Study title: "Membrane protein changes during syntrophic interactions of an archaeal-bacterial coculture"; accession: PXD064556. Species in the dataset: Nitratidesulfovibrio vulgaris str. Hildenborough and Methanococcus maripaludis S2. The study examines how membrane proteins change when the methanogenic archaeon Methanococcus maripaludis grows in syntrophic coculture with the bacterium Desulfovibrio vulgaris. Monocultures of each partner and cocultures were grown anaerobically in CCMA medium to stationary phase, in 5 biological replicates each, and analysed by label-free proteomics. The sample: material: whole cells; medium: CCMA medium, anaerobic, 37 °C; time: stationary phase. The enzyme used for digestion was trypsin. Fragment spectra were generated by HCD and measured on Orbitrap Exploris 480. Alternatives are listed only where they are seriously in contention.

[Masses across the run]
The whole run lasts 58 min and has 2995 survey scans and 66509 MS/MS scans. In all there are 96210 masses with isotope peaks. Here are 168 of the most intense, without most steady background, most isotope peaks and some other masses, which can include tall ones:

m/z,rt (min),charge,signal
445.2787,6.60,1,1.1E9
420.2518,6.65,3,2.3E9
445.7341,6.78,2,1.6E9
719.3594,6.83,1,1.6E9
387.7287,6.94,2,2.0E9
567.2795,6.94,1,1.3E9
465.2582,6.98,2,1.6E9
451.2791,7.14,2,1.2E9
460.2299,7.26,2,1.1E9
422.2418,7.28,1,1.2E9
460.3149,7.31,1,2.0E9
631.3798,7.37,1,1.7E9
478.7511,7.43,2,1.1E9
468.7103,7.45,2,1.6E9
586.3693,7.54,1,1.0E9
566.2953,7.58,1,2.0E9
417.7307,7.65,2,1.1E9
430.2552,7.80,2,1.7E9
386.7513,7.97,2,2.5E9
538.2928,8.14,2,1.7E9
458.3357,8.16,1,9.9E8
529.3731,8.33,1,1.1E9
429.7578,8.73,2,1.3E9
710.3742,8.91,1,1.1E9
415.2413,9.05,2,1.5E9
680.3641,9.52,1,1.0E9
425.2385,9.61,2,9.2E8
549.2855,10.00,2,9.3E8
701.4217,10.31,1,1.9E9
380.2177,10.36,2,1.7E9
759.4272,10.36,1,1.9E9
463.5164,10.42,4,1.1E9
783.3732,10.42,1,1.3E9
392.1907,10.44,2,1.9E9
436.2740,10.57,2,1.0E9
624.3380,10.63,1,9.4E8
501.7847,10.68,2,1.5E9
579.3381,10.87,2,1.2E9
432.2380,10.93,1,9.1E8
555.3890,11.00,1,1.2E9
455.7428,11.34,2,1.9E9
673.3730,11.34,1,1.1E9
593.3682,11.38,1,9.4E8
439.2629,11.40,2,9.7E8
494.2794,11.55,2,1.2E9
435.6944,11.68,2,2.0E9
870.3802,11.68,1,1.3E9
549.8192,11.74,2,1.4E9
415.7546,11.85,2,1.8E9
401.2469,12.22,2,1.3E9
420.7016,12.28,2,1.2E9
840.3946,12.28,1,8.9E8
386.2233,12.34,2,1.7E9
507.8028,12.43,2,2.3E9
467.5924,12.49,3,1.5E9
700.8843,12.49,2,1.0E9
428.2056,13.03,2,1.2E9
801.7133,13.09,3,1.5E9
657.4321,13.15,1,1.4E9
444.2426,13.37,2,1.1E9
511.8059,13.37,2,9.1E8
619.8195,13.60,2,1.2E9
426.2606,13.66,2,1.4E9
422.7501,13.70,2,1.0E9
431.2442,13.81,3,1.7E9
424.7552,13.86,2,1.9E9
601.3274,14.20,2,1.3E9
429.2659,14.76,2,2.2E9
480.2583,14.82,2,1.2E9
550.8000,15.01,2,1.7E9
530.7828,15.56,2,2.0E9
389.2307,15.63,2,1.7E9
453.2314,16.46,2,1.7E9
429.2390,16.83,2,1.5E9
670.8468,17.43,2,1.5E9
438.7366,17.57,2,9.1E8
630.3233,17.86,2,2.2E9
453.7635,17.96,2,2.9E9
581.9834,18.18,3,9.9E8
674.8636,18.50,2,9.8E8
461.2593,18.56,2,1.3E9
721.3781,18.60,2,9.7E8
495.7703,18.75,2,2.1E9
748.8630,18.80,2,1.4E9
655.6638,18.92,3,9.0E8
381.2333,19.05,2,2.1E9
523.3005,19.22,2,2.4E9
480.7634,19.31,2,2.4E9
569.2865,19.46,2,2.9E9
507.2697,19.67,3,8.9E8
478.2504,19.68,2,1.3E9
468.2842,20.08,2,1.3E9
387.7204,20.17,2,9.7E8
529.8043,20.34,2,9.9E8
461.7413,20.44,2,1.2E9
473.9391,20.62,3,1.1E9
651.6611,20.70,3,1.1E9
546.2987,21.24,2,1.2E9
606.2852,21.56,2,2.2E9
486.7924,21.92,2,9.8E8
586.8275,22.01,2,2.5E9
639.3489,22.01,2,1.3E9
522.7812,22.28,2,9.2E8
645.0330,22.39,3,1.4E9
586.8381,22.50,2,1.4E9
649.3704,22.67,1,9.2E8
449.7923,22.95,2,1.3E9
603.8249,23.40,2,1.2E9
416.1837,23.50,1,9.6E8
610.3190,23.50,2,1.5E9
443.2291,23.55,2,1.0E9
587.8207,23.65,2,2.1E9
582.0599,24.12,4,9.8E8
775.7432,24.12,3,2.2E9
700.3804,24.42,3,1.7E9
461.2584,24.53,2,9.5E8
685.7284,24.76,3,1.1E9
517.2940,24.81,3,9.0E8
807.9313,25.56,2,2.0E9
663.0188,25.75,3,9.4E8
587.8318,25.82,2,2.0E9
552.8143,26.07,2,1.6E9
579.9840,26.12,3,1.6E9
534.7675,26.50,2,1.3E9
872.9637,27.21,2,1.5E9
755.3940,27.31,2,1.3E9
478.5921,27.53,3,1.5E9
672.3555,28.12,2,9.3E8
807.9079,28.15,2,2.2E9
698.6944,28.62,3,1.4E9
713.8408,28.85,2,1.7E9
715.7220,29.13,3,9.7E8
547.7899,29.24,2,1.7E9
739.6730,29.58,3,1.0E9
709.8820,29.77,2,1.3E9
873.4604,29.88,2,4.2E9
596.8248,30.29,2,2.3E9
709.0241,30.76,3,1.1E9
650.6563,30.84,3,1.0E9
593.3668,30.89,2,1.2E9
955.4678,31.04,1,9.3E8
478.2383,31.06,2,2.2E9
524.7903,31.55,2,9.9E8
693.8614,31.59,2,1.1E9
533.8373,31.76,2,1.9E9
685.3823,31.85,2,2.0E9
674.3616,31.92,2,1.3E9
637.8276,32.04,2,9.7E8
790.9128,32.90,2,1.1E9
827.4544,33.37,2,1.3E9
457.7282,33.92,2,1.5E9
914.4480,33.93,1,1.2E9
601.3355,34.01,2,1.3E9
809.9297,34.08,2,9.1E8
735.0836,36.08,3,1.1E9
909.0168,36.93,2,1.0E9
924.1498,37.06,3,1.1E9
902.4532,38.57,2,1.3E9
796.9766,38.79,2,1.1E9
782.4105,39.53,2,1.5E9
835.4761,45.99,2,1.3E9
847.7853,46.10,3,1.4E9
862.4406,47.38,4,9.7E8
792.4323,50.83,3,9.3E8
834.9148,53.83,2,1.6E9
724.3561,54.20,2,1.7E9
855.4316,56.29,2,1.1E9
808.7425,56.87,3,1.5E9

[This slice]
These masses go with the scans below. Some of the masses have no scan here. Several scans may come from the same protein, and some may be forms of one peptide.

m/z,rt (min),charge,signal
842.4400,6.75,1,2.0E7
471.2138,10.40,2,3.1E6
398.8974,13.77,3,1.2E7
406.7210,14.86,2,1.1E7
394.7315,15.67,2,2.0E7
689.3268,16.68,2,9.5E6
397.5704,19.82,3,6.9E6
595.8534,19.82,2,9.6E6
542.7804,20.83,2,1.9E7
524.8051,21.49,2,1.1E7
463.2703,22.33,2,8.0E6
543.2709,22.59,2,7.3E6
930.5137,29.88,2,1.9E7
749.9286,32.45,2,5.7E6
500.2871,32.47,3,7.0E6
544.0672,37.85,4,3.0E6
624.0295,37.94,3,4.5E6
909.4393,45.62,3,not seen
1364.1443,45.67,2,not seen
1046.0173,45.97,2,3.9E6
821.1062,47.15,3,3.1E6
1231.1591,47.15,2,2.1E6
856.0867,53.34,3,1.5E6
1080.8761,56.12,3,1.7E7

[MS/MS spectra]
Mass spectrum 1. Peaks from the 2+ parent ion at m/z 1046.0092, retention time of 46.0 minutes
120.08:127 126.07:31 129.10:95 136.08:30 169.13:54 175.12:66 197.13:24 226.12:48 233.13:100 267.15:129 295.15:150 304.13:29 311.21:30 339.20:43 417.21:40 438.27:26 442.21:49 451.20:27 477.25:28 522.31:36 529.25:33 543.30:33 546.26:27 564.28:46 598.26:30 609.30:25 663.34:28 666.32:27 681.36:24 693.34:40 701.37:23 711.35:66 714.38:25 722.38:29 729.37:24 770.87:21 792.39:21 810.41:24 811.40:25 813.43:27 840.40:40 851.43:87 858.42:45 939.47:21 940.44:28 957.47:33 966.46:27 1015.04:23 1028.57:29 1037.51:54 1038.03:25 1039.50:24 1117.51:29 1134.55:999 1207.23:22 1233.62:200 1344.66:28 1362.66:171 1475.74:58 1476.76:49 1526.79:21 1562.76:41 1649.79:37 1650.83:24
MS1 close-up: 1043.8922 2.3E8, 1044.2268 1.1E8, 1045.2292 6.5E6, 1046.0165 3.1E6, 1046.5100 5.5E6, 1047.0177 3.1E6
Explained peaks: {"175.12": "y1", "522.31": "y4", "722.38": "y6", "851.43": "y7", "966.46": "y8", "1037.51": "y9", "1134.55": "y10", "1233.62": "y11", "1362.66": "y12", "1475.74": "y13", "1562.76": "y14", "1649.79": "y15", "295.15": "b2", "442.21": "b3", "529.25": "b4", "729.37": "b6", "858.42": "b7", "957.47": "b8", "1117.51": "y10-NH3", "1344.66": "y12-H2O", "598.26": "b5-H2O", "711.35": "b6-H2O", "840.40": "b7-H2O", "939.47": "b8-H2O", "267.15": "a2", "701.37": "a6", "169.13": "internal VP-CO", "197.13": "internal VP", "120.08": "immonium F"}
Proposed sequence: FFFSSLEVPADEAETFVR
How sure: 0.99

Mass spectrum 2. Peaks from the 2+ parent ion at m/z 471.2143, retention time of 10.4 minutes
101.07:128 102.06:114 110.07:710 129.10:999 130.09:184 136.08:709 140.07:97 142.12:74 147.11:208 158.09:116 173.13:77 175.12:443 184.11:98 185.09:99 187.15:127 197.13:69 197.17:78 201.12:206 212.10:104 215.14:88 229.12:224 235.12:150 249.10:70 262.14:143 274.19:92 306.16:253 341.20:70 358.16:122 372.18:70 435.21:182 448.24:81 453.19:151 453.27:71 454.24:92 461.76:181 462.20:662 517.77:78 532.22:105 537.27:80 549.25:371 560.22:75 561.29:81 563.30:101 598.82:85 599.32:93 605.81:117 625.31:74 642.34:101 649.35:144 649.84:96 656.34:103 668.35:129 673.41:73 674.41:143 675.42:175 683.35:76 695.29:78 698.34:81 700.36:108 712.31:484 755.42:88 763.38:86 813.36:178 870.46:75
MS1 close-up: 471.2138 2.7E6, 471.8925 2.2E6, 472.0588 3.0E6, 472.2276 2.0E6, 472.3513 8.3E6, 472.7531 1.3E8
Explained peaks: {"175.12": "y1", "306.16": "y2", "435.21": "y3", "549.25": "y4", "712.31": "y5", "813.36": "y6", "158.09": "y1-NH3", "532.22": "y4-NH3", "695.29": "y5-NH3", "212.10": "b2-H2O", "101.07": "a1", "102.06": "immonium E", "136.08": "immonium Y"}
Proposed sequence: QTYNEMR
How sure: 0.99

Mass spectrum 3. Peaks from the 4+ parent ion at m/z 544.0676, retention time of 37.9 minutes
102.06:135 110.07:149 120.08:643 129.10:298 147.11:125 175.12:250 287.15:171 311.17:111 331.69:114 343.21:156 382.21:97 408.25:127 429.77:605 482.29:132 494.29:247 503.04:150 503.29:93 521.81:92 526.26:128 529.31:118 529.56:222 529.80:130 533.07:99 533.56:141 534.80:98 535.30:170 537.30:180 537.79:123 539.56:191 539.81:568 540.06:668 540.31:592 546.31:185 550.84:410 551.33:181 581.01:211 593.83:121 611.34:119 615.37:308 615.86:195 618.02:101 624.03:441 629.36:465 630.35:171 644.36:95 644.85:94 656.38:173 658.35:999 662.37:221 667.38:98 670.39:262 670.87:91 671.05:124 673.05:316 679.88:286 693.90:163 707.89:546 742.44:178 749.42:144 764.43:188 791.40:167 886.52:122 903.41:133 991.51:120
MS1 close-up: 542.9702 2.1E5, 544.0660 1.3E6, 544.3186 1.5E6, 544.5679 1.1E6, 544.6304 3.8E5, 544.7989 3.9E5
Explained peaks: {"175.12": "y1", "343.21": "y3", "429.77": "y7++", "494.29": "y8++", "550.84": "y9++", "615.37": "y10++", "679.88": "y11++", "581.01": "y14+++", "624.03": "y15+++", "546.31": "b4", "408.25": "b6++", "537.30": "b8++", "593.83": "b9++", "658.35": "b10++", "707.89": "b11++", "764.43": "b12++", "482.29": "y4-NH3", "629.36": "y5-NH3", "742.44": "y6-NH3", "670.87": "y11-H2O++", "749.42": "y12-NH3++", "287.15": "b2-NH3", "539.56": "parent-H2O++++", "539.81": "parent-NH3++++", "102.06": "immonium E", "120.08": "immonium F", "540.06": "parent-NH3++++ iso1", "540.31": "parent-NH3++++ iso2"}
Proposed sequence: FRELLREELEVIFRAPR
How sure: 0.99

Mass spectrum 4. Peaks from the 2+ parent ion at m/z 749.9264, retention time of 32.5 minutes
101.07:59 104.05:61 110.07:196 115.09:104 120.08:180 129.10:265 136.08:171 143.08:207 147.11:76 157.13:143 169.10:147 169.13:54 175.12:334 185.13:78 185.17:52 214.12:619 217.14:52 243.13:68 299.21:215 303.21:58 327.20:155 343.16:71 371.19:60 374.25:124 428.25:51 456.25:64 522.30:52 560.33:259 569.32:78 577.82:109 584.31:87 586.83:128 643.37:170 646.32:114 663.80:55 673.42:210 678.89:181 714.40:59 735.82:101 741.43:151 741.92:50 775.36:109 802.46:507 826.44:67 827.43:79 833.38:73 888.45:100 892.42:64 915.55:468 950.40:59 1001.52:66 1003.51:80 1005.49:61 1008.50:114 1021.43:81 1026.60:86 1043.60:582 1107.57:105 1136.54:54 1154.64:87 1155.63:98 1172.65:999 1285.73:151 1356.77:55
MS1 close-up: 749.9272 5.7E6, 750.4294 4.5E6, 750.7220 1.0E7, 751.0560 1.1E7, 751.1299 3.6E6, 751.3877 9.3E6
Explained peaks: {"175.12": "y1", "303.21": "y2", "374.25": "y3", "560.33": "y4", "673.42": "y5", "802.46": "y6", "915.55": "y7", "1043.60": "y8", "522.30": "y8++", "1172.65": "y9", "586.83": "y9++", "1285.73": "y10", "643.37": "y10++", "1356.77": "y11", "678.89": "y11++", "714.40": "y12++", "143.08": "b2", "214.12": "b3", "327.20": "b4", "456.25": "b5", "584.31": "b6", "826.44": "b8", "1154.64": "y9-H2O", "1155.63": "y9-NH3", "577.82": "y9-H2O++", "115.09": "a2", "299.21": "a4", "428.25": "a5", "157.13": "internal AI-CO", "185.13": "internal AI", "243.13": "internal IE", "371.19": "internal IEQ", "101.07": "immonium Q"}
Proposed sequence: AAAIEQLEIWAKR
How sure: 0.99
Probable co-eluting peptide: IMPGIHQNGGMIIIEGDIEGR, charge 3, m/z 750.72; its peaks: y6 646.32, y7 775.36, y8 888.45, b10 1005.49, b11 1136.54

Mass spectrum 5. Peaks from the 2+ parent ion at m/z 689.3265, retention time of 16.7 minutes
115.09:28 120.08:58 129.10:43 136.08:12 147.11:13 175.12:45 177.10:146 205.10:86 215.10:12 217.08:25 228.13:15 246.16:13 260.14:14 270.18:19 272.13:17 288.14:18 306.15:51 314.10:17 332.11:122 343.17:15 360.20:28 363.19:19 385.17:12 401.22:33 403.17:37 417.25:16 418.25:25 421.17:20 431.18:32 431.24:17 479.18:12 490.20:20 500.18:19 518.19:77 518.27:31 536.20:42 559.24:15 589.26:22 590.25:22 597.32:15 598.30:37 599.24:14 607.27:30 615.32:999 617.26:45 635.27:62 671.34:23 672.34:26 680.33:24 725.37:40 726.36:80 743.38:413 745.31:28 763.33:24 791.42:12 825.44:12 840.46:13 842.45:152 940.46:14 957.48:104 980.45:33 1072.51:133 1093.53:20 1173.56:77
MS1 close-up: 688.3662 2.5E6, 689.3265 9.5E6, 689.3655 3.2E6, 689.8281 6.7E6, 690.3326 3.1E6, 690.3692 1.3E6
Explained peaks: {"175.12": "y1", "246.16": "y2", "360.20": "y3", "431.24": "y4", "518.27": "y5", "615.32": "y6", "743.38": "y7", "842.45": "y8", "957.48": "y9", "1072.51": "y10", "1173.56": "y11", "205.10": "b2", "306.15": "b3", "421.17": "b4", "536.20": "b5", "635.27": "b6", "763.33": "b7", "597.32": "y6-H2O", "598.30": "y6-NH3", "725.37": "y7-H2O", "726.36": "y7-NH3", "363.19": "y7-H2O++", "940.46": "y9-NH3", "288.14": "b3-H2O", "518.19": "b5-H2O", "617.26": "b6-H2O", "745.31": "b7-H2O", "177.10": "a2", "607.27": "a6", "215.10": "internal DV", "217.08": "internal TD", "228.13": "internal VQ", "314.10": "internal TDD-H2O", "332.11": "internal TDD", "343.17": "internal DVQ", "431.18": "internal TDDV", "479.18": "internal FTDD", "120.08": "immonium F"}
Proposed sequence: GFTDDVQPSANAR
How sure: 0.99

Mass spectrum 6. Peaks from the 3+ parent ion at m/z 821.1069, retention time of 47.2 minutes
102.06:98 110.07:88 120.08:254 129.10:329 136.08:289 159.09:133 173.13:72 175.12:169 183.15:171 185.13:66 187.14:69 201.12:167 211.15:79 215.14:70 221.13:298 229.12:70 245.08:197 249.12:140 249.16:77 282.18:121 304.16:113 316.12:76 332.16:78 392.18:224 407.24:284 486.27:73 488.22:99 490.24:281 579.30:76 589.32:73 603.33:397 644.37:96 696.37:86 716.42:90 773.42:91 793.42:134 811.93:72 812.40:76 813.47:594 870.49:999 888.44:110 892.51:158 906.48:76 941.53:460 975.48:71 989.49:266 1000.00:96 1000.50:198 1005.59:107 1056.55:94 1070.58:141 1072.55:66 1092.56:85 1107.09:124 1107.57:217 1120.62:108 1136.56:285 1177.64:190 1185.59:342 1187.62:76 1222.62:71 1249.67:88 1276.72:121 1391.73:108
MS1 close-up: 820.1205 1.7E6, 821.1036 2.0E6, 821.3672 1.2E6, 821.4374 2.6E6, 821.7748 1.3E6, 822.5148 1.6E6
Explained peaks: {"175.12": "y1", "304.16": "y2", "490.24": "y3", "603.33": "y4", "716.42": "y5", "813.47": "y6", "407.24": "y6++", "870.49": "y7", "941.53": "y8", "1070.58": "y9", "1185.59": "y10", "201.12": "b2", "486.27": "b4", "892.51": "b8", "1005.59": "b9", "1120.62": "b10", "1177.64": "b11", "589.32": "b11++", "1276.72": "b12", "1391.73": "b13", "696.37": "b13++", "1072.55": "y19-H2O++", "282.18": "b3-H2O", "173.13": "a2", "183.15": "internal PI-CO", "211.15": "internal PI", "229.12": "internal LD", "245.08": "internal DE", "316.12": "internal DEA", "102.06": "immonium E", "110.07": "immonium H", "159.09": "immonium W"}
Proposed sequence: LSVWLGHVLDGVDEAGPILWER
How sure: 0.99

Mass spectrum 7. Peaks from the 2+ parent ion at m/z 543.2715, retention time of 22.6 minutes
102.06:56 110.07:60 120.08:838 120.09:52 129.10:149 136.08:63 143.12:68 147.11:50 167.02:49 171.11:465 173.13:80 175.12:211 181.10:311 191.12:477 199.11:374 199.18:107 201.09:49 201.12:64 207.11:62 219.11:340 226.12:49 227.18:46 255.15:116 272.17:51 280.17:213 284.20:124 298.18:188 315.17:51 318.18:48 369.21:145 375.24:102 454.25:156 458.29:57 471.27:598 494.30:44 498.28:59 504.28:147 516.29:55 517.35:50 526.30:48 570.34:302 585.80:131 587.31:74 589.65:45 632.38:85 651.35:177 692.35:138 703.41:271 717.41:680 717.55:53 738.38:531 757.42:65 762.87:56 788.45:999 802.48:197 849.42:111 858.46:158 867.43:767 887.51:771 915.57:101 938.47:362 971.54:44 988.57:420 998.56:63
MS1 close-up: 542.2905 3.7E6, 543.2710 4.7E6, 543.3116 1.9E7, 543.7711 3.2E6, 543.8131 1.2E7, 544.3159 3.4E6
Explained peaks: {"175.12": "y1", "375.24": "y3", "504.28": "y4", "651.35": "y5", "738.38": "y6", "867.43": "y7", "938.47": "y8", "219.11": "b2", "849.42": "y7-H2O", "191.12": "a2", "102.06": "immonium E", "120.08": "immonium F"}
Proposed sequence: FAESFETVR
How sure: 0.99

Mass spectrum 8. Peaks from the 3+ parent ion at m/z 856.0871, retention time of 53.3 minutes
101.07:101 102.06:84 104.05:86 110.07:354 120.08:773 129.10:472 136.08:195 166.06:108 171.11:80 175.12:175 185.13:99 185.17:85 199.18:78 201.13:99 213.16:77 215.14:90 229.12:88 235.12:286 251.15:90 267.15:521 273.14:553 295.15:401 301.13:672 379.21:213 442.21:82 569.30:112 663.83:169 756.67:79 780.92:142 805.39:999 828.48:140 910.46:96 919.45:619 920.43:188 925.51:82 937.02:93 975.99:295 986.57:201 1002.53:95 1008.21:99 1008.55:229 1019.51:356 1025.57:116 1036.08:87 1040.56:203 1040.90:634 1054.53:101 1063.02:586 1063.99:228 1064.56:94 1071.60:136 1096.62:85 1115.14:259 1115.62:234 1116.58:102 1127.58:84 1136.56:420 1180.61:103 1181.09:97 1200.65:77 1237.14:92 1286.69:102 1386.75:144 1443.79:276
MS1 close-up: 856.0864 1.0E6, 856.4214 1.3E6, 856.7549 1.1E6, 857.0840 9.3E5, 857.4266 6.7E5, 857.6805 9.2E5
Compared with scan 1, the neutral mass is about 475.24 Da heavier. Shared peaks include that scan's b2, b3 and y1.
Explained peaks: {"175.12": "y1", "379.21": "y3", "663.83": "y11++", "805.39": "y14++", "919.45": "y16++", "975.99": "y17++", "1019.51": "y18++", "1063.02": "y19++", "1136.56": "y20++", "295.15": "b2", "442.21": "b3", "1054.53": "b9", "267.15": "a2", "201.13": "internal SL", "229.12": "internal EV", "102.06": "immonium E", "120.08": "immonium F"}
Proposed sequence: FFFSSLEVPADEAETFVRDFGR
How sure: 0.90

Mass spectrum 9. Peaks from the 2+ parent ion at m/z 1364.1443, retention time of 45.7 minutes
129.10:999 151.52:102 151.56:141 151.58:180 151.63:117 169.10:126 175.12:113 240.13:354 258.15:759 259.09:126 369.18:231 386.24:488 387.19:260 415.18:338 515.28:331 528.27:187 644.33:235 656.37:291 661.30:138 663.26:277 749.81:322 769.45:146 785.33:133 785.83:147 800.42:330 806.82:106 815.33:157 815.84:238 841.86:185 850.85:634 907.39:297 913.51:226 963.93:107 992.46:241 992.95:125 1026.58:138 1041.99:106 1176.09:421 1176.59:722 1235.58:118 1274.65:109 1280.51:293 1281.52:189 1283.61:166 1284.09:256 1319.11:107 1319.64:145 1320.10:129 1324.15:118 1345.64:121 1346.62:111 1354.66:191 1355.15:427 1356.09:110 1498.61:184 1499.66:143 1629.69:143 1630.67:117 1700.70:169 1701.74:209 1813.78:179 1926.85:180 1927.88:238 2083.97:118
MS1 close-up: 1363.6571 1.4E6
Explained peaks: {"258.15": "y3", "386.24": "y4", "515.28": "y5", "644.33": "y6", "800.42": "y8", "913.51": "y9", "1026.58": "y10", "1176.09": "y22++", "663.26": "b5", "907.39": "b7", "1280.51": "b11", "1498.61": "b13", "749.81": "b13++", "815.33": "b14++", "1700.70": "b15", "850.85": "b15++", "1813.78": "b16", "1926.85": "b17", "963.93": "b17++", "992.46": "b18++", "1041.99": "b19++", "1283.61": "b23++", "1319.11": "b24++", "240.13": "y3-H2O", "806.82": "b14-NH3++", "841.86": "b15-H2O++", "1354.66": "parent-H2O++", "1355.15": "parent-NH3++", "169.10": "internal PA", "259.09": "internal EE", "369.18": "internal EEK-H2O", "387.19": "internal EEK", "415.18": "internal GVEE", "815.84": "b14++ iso1", "1176.59": "y22++ iso1"}
Proposed sequence: MEDMRPFNGSDFAMALLGVEEKPAA with an M+1 precursor
How sure: 0.99

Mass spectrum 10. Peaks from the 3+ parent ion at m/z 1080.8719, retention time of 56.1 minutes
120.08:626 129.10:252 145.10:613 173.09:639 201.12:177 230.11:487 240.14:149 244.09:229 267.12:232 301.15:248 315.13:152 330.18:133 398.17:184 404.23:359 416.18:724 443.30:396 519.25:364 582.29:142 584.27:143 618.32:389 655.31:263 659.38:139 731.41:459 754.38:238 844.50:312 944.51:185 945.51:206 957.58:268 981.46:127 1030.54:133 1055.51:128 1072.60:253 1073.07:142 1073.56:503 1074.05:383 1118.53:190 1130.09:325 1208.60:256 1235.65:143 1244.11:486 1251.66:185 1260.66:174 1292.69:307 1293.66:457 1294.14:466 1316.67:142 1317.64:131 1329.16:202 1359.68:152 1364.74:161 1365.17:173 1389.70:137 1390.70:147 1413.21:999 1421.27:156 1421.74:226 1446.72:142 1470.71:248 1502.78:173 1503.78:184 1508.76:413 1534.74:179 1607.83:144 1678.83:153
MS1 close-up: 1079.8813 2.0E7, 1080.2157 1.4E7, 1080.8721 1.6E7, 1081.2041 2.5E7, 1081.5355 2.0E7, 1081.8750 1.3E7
Explained peaks: {"404.23": "y4", "519.25": "y5", "618.32": "y6", "731.41": "y7", "844.50": "y8", "957.58": "y9", "1072.60": "y10", "1235.65": "y11", "1292.69": "y12", "1421.74": "y13", "1508.76": "y14", "1607.83": "y15", "1208.60": "y22++", "1244.11": "y23++", "1293.66": "y24++", "1329.16": "y25++", "1413.21": "y27++", "1470.71": "y28++", "1534.74": "y30++", "173.09": "b2", "230.11": "b3", "301.15": "b4", "416.18": "b5", "584.27": "b7", "655.31": "b8", "754.38": "b9", "1118.53": "y21-NH3++", "398.17": "b5-H2O", "145.10": "a2", "240.14": "internal PAA", "244.09": "internal GAD", "315.13": "internal AGAD"}
Proposed sequence: TAGADPAAVAYEAMDKAVSEGYDLLLVDTAGR
How sure: 0.99

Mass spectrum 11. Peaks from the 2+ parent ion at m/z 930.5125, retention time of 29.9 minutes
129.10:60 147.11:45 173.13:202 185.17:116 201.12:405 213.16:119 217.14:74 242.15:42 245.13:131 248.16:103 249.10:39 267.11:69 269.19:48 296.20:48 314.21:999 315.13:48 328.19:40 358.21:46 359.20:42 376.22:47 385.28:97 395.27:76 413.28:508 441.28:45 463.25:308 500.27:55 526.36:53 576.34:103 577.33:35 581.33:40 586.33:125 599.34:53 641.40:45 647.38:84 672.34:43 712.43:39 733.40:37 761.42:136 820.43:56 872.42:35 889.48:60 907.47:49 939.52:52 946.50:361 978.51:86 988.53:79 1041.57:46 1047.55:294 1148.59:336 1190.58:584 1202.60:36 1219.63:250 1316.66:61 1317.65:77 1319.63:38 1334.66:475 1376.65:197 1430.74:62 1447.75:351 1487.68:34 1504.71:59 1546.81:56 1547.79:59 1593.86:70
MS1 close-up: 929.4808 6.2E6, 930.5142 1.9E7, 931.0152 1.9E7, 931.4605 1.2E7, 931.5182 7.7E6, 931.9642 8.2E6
Explained peaks: {"147.11": "y1", "248.16": "y2", "376.22": "y3", "463.25": "y4", "576.34": "y5", "647.38": "y6", "761.42": "y7", "889.48": "y8", "946.50": "y9", "1047.55": "y10", "1148.59": "y11", "1219.63": "y12", "1334.66": "y13", "1447.75": "y14", "1546.81": "y15", "201.12": "b2", "314.21": "b3", "413.28": "b4", "526.36": "b5", "641.40": "b6", "712.43": "b7", "129.10": "y1-H2O", "358.21": "y3-H2O", "359.20": "y3-NH3", "1202.60": "y12-NH3", "1316.66": "y13-H2O", "296.20": "b3-H2O", "395.27": "b4-H2O", "173.13": "a2", "385.28": "a4", "185.17": "internal LV-CO", "213.16": "internal LV", "328.19": "internal VID"}
Proposed sequence: SILVIDATTGQNALSQTK
How sure: 0.99
Probable co-eluting peptide: MLIQGEPDASSFPSGGLR, charge 2, m/z 931.46; its peaks: b2 245.13, y6 586.33, b6 672.34, y7 733.40, y8 820.43, y9 907.47, y10 978.51, y12 1190.58, y13 1319.63, y14 1376.65, y15 1504.71

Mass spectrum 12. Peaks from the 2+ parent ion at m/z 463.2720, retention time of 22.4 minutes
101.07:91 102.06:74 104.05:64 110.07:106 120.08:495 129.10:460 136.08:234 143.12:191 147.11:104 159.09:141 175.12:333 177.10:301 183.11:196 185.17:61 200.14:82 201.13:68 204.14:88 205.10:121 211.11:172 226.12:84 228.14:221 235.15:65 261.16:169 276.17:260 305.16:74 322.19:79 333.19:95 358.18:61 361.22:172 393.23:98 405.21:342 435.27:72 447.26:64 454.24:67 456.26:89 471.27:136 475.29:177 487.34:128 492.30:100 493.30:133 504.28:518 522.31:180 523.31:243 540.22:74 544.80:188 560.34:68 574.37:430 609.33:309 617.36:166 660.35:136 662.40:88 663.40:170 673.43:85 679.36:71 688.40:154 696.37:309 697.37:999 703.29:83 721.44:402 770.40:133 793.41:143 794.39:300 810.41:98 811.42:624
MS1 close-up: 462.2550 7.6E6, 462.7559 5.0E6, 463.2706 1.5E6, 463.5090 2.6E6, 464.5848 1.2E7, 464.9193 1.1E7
Explained peaks: {"175.12": "y1", "487.34": "y4", "574.37": "y5", "721.44": "y6", "361.22": "y6++", "205.10": "b2", "177.10": "a2", "120.08": "immonium F"}
Proposed sequence: GFFSAIKR
How sure: 0.70
Could also be: something unlisted - 0.30
Probable co-eluting peptide: INKDVEALVETR, charge 3, m/z 462.93; its peaks: b2 228.14, y2 276.17, y3 405.21, y4 504.28, y5 617.36, y6 688.40, b7 770.40

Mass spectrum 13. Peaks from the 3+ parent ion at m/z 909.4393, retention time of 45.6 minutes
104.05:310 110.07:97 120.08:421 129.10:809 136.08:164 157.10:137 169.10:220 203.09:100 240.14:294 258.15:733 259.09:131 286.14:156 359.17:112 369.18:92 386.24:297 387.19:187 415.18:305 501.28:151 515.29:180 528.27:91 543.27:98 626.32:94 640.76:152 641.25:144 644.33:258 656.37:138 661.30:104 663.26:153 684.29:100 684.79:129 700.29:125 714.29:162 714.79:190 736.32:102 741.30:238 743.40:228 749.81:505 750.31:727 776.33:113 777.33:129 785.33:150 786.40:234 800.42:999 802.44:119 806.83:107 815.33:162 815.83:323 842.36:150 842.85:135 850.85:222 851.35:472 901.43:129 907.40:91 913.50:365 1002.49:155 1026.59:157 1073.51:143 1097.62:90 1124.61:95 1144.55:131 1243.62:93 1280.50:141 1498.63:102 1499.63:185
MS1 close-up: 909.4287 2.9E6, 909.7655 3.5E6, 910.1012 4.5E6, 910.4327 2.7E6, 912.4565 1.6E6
Explained peaks: {"258.15": "y3", "386.24": "y4", "515.29": "y5", "644.33": "y6", "743.40": "y7", "800.42": "y8", "913.50": "y9", "1026.59": "y10", "1097.62": "y11", "663.26": "b5", "1280.50": "b11", "640.76": "b11++", "714.29": "b12++", "1498.63": "b13", "749.81": "b13++", "815.33": "b14++", "850.85": "b15++", "240.14": "y3-H2O", "626.32": "y6-H2O", "741.30": "b13-NH3++", "129.10": "internal GV-CO", "157.10": "internal GV", "169.10": "internal PA", "203.09": "internal AM", "259.09": "internal EE", "286.14": "internal GVE", "359.17": "internal PFN", "369.18": "internal EEK-H2O", "387.19": "internal EEK", "415.18": "internal GVEE", "104.05": "immonium M", "120.08": "immonium F", "714.79": "b12++ iso1", "750.31": "b13++ iso1", "1499.63": "b13 iso1"}
Proposed sequence: MEDMRPFNGSDFAMALLGVEEKPAA
How sure: 0.90

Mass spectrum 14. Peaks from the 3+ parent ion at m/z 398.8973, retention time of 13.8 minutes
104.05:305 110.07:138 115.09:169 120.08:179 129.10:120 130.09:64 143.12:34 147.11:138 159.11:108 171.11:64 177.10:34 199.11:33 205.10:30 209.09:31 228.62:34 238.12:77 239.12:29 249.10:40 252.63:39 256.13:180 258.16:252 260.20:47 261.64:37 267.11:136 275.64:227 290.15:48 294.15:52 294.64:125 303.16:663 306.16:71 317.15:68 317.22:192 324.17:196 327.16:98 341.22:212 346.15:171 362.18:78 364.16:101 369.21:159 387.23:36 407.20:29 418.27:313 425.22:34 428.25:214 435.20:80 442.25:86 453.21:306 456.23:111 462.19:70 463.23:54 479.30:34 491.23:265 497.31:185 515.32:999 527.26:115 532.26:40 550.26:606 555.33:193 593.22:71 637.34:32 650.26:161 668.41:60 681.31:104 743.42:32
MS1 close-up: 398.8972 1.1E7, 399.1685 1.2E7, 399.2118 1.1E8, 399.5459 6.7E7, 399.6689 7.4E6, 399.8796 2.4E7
Explained peaks: {"456.23": "y4", "228.62": "y4++", "442.25": "b4", "555.33": "b5", "668.41": "b6", "425.22": "b4-NH3", "110.07": "immonium H"}
Proposed sequence: RIDGLLASHGR
How sure: 0.90
Probable co-eluting peptide: SVHEPMPTGIK, charge 3, m/z 399.21; its peaks: y1 147.11, y2 260.20, y3 317.22, b3 324.17, y4 418.27, b4 453.21, y5 515.32, b5 550.26, b6 681.31, y7 743.42

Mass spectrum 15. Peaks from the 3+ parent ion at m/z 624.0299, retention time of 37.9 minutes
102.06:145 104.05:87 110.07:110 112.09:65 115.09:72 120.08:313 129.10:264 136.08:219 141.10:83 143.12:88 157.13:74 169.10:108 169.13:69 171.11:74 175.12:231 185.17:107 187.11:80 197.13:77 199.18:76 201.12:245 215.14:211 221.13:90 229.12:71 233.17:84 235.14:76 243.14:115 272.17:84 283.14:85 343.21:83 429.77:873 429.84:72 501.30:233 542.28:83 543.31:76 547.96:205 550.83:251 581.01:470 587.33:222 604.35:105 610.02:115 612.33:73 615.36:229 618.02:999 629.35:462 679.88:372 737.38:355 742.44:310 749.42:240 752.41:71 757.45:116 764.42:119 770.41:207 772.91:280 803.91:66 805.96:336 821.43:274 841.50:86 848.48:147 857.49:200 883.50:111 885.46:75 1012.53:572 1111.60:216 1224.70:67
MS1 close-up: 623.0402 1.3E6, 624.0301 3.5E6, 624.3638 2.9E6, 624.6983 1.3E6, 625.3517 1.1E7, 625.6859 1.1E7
Against scan 3, the neutral mass is about 303.17 Da lighter. The peaks in common include that scan's y1, y3, y7++, y9++, y10++, y11++ and y14+++. Moved by the same mass: scan 3's b4 to 243.14 (b2 here).
Explained peaks: {"175.12": "y1", "272.17": "y2", "343.21": "y3", "429.77": "y7++", "550.83": "y9++", "615.36": "y10++", "679.88": "y11++", "543.31": "y13+++", "581.01": "y14+++", "243.14": "b2", "770.41": "b6", "883.50": "b7", "1012.53": "b8", "1111.60": "b9", "1224.70": "b10", "764.42": "b12++", "848.48": "b14++", "629.35": "y5-NH3", "742.44": "y6-NH3", "841.50": "y7-NH3", "749.42": "y12-NH3++", "805.96": "y13-NH3++", "752.41": "b6-H2O", "102.06": "a1", "215.14": "a2", "618.02": "parent-H2O+++", "141.10": "internal AP-CO", "169.10": "internal AP", "201.12": "internal EV-CO", "229.12": "internal EV", "112.09": "immonium R-NH3", "120.08": "immonium F"}
Proposed sequence: ELLREELEVIFRAPR
How sure: 0.99

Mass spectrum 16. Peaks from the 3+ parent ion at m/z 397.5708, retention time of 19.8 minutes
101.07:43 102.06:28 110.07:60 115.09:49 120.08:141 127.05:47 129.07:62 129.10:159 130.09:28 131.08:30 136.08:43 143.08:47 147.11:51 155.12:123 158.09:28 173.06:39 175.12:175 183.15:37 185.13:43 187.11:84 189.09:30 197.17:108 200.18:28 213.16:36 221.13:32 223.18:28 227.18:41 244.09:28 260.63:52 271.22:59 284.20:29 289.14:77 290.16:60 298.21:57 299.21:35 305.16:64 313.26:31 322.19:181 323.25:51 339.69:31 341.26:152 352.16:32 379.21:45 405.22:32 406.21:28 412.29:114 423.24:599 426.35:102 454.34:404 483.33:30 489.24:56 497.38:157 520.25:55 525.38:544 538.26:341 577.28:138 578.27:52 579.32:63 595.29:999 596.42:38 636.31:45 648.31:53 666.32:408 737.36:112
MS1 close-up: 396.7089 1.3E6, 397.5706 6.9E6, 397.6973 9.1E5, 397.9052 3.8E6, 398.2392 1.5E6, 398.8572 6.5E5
Explained peaks: {"175.12": "y1", "322.19": "y2", "423.24": "y3", "538.26": "y4", "595.29": "y5", "666.32": "y6", "737.36": "y7", "341.26": "b3", "454.34": "b4", "525.38": "b5", "596.42": "b6", "158.09": "y1-NH3", "305.16": "y2-NH3", "405.22": "y3-H2O", "406.21": "y3-NH3", "520.25": "y4-H2O", "260.63": "y4-H2O++", "577.28": "y5-H2O", "289.14": "y5-H2O++", "648.31": "y6-H2O", "323.25": "b3-H2O", "200.18": "a2", "313.26": "a3", "426.35": "a4", "497.38": "a5", "101.07": "internal AG-CO", "115.09": "internal AA-CO", "129.07": "internal AG", "143.08": "internal AA", "173.06": "internal GD", "185.13": "internal IA", "213.16": "internal VL", "227.18": "internal LI", "244.09": "internal AGD", "298.21": "internal LIA", "120.08": "immonium F"}
Proposed sequence: KVLIAAGDTFR
How sure: 0.99

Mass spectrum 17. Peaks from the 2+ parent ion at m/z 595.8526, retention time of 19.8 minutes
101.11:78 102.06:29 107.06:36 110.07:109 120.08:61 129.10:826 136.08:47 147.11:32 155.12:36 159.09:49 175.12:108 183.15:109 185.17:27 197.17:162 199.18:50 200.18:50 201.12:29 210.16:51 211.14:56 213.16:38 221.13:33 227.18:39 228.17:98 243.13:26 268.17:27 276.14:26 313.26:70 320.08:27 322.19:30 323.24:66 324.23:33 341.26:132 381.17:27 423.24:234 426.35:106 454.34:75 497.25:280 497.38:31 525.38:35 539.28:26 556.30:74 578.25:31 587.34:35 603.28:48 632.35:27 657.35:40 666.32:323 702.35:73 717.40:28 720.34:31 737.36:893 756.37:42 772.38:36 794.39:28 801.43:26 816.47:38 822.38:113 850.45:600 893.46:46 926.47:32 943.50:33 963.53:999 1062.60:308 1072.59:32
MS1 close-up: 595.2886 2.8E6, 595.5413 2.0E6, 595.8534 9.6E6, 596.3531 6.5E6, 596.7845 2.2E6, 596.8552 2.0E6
The same neutral mass as scan 16, at another charge and at about the same time. Shared peaks include scan 16's b3, b4, b5, y1, y2, y3, y6 and y7.
Explained peaks: {"175.12": "y1", "322.19": "y2", "423.24": "y3", "666.32": "y6", "737.36": "y7", "850.45": "y8", "963.53": "y9", "1062.60": "y10", "228.17": "b2", "341.26": "b3", "454.34": "b4", "525.38": "b5", "720.34": "y7-NH3", "210.16": "b2-H2O", "211.14": "b2-NH3", "323.24": "b3-H2O", "324.23": "b3-NH3", "101.11": "a1", "200.18": "a2", "313.26": "a3", "426.35": "a4", "587.34": "parent-NH3++", "185.17": "internal VL-CO", "199.18": "internal LI-CO", "213.16": "internal VL", "227.18": "internal LI", "120.08": "immonium F"}
Proposed sequence: KVLIAAGDTFR
How sure: 0.99

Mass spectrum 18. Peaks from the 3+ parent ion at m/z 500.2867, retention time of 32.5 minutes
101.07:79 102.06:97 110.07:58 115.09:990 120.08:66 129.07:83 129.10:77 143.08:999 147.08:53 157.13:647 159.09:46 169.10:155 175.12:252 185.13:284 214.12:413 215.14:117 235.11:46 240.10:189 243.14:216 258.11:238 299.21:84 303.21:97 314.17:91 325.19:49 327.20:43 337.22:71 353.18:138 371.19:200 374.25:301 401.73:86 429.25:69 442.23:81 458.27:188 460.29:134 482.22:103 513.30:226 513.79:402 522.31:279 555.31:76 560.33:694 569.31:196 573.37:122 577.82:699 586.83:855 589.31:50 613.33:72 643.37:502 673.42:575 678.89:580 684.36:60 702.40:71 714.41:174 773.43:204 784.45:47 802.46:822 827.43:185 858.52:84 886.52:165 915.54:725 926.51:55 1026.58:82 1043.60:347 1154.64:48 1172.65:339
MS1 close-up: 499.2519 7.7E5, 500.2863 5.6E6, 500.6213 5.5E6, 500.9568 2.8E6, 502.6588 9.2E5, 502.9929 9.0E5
Same neutral mass as scan 4, in a different charge state and at about the same time. Shared peaks include that scan's y7, y8, y8++, y9, y9++, y10++, y11++ and y12++.
Explained peaks: {"175.12": "y1", "303.21": "y2", "374.25": "y3", "560.33": "y4", "673.42": "y5", "337.22": "y5++", "802.46": "y6", "401.73": "y6++", "915.54": "y7", "458.27": "y7++", "1043.60": "y8", "522.31": "y8++", "1172.65": "y9", "586.83": "y9++", "643.37": "y10++", "678.89": "y11++", "714.41": "y12++", "143.08": "b2", "214.12": "b3", "327.20": "b4", "784.45": "y6-H2O", "1026.58": "y8-NH3", "513.30": "y8-H2O++", "513.79": "y8-NH3++", "1154.64": "y9-H2O", "577.82": "y9-H2O++", "115.09": "a2", "299.21": "a4", "157.13": "internal AI-CO", "185.13": "internal AI", "215.14": "internal IE-CO", "240.10": "internal EQ-H2O", "243.14": "internal IE", "258.11": "internal EQ", "314.17": "internal AIE", "353.18": "internal IEQ-H2O", "371.19": "internal IEQ", "442.23": "internal AIEQ", "101.07": "immonium Q", "102.06": "immonium E", "159.09": "immonium W"}
Proposed sequence: AAAIEQLEIWAKR
How sure: 0.99

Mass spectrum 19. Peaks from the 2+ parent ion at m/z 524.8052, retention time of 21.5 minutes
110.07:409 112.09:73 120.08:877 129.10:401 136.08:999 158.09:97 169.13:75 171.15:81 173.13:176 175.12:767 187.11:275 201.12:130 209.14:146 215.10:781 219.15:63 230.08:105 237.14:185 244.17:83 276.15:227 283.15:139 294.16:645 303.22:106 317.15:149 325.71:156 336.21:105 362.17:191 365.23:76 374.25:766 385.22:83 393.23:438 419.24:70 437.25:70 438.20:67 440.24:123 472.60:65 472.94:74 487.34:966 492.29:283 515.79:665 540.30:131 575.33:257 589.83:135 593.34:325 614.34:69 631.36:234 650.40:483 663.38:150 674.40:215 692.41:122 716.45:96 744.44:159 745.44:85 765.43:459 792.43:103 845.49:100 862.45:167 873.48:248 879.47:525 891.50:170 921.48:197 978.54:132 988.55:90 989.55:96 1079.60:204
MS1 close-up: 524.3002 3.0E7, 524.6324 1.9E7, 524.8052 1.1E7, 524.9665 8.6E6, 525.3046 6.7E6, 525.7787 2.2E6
Explained peaks: {"175.12": "y1", "663.38": "y5", "792.43": "y6", "891.50": "y7", "385.22": "b3", "631.36": "b5", "744.44": "b6", "873.48": "b7", "437.25": "b7++", "158.09": "y1-NH3", "614.34": "b5-NH3", "716.45": "a6", "845.49": "a7", "515.79": "parent-NH3++", "112.09": "immonium R-NH3", "120.08": "immonium F"}
Proposed sequence: RVEFVLER with an M+1 precursor
How sure: 0.99

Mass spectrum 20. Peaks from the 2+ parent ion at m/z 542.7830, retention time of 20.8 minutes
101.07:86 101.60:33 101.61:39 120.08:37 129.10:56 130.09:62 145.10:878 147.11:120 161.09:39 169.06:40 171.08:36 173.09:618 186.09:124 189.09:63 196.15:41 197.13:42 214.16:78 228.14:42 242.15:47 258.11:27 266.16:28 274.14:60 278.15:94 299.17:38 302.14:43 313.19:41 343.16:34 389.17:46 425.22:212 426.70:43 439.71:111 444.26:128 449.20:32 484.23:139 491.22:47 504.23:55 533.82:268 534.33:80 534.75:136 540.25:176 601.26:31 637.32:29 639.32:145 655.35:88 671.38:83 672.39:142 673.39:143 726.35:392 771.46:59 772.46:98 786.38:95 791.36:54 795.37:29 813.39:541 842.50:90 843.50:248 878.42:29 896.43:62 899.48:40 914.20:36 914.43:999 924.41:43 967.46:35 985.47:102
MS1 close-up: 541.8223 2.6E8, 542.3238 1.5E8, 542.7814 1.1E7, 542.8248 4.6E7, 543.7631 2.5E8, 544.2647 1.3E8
Explained peaks: {"147.11": "y1", "655.35": "y5", "786.38": "y6", "899.48": "y7", "186.09": "b2", "299.17": "b3", "129.10": "y1-H2O", "130.09": "y1-NH3", "266.16": "y2-H2O", "169.06": "b2-NH3"}
Proposed sequence: ANLMEELHK
How sure: 0.60
Could also be: something unlisted - 0.40
Probable co-eluting peptide: TATSSVDFMK, charge 2, m/z 543.76; its peaks: b2 173.09, b3 274.14, y2 278.15, y3 425.22, y4 540.25, y5 639.32, y6 726.35, y7 813.39, y8 914.43, y9 985.47

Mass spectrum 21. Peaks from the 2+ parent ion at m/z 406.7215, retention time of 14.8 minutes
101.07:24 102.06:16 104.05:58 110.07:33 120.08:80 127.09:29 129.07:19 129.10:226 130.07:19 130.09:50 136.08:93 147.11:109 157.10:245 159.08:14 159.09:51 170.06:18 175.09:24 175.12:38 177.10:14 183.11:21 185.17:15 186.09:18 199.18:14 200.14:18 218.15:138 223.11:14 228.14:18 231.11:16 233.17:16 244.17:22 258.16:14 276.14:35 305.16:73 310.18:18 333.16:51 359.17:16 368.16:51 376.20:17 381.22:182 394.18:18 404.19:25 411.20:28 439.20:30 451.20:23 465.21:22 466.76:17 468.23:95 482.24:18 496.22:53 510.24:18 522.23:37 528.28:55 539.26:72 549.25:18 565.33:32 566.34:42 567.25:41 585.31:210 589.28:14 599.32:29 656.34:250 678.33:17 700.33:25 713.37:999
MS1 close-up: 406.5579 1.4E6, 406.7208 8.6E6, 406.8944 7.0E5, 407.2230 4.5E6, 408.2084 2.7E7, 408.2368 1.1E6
Explained peaks: {"147.11": "y1", "218.15": "y2", "381.22": "y3", "528.28": "y4", "585.31": "y5", "656.34": "y6", "713.37": "y7", "157.10": "b2", "228.14": "b3", "130.09": "y1-NH3", "129.10": "a2", "200.14": "a3", "101.07": "internal GA-CO", "129.07": "internal GA", "186.09": "internal GAG", "276.14": "internal AGF", "333.16": "internal GAGF", "368.16": "internal GFY", "439.20": "internal AGFY", "120.08": "immonium F", "136.08": "immonium Y"}
Proposed sequence: VGAGFYAK
How sure: 0.99

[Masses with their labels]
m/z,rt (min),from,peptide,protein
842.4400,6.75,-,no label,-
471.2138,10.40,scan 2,QTYNEMR,"MotB protein, putative (Q729W9)"
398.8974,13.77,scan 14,RIDGLLASHGR,ftsY
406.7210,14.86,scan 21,VGAGFYAK,ftsY
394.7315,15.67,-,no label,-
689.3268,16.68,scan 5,GFTDDVQPSANAR,"MotB protein, putative (Q729W9)"
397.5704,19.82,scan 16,KVLIAAGDTFR,ftsY
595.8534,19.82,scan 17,KVLIAAGDTFR,ftsY
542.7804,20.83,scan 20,ANLMEELHK (uncertain),"ftsY, if the peptide is right"
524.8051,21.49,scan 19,RVEFVLER with an M+1 precursor,"MotB protein, putative (Q729W9)"
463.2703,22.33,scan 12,GFFSAIKR (uncertain),"ftsY, if the peptide is right"
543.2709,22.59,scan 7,FAESFETVR,"MotB protein, putative (Q729W9)"
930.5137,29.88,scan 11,SILVIDATTGQNALSQTK,ftsY
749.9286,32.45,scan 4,AAAIEQLEIWAKR,ftsY
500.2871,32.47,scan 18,AAAIEQLEIWAKR,ftsY
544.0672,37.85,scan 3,FRELLREELEVIFRAPR,ftsY
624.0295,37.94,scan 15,ELLREELEVIFRAPR,ftsY
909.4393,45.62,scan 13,MEDMRPFNGSDFAMALLGVEEKPAA,ftsY
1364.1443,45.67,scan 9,MEDMRPFNGSDFAMALLGVEEKPAA with an M+1 precursor,ftsY
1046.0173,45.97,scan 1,FFFSSLEVPADEAETFVR,ftsY
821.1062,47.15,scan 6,LSVWLGHVLDGVDEAGPILWER,ftsY
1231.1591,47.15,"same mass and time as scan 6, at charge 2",LSVWLGHVLDGVDEAGPILWER,ftsY
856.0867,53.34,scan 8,FFFSSLEVPADEAETFVRDFGR,ftsY
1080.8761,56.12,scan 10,TAGADPAAVAYEAMDKAVSEGYDLLLVDTAGR,ftsY

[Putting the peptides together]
- Scans 1, 3, 4, 6, 8, 9, 10, 11, 13, 14, 15, 16, 17, 18 and 21: 12 peptides of Signal recognition particle receptor FtsY (ftsY, Q726P7, Nitratidesulfovibrio vulgaris). These scans cover residues 101-122, 125-146, 201-211, 256-272, 310-373, 402-419 and 464-488 of its 488 residues. Scans 12 and 20 may belong here too.
- Scans 2, 5, 7 and 19: 4 peptides of MotB protein, putative (DVU_2228, Q729W9, Nitratidesulfovibrio vulgaris). These scans cover residues 50-58, 96-102, 167-179 and 233-240 of its 244 residues.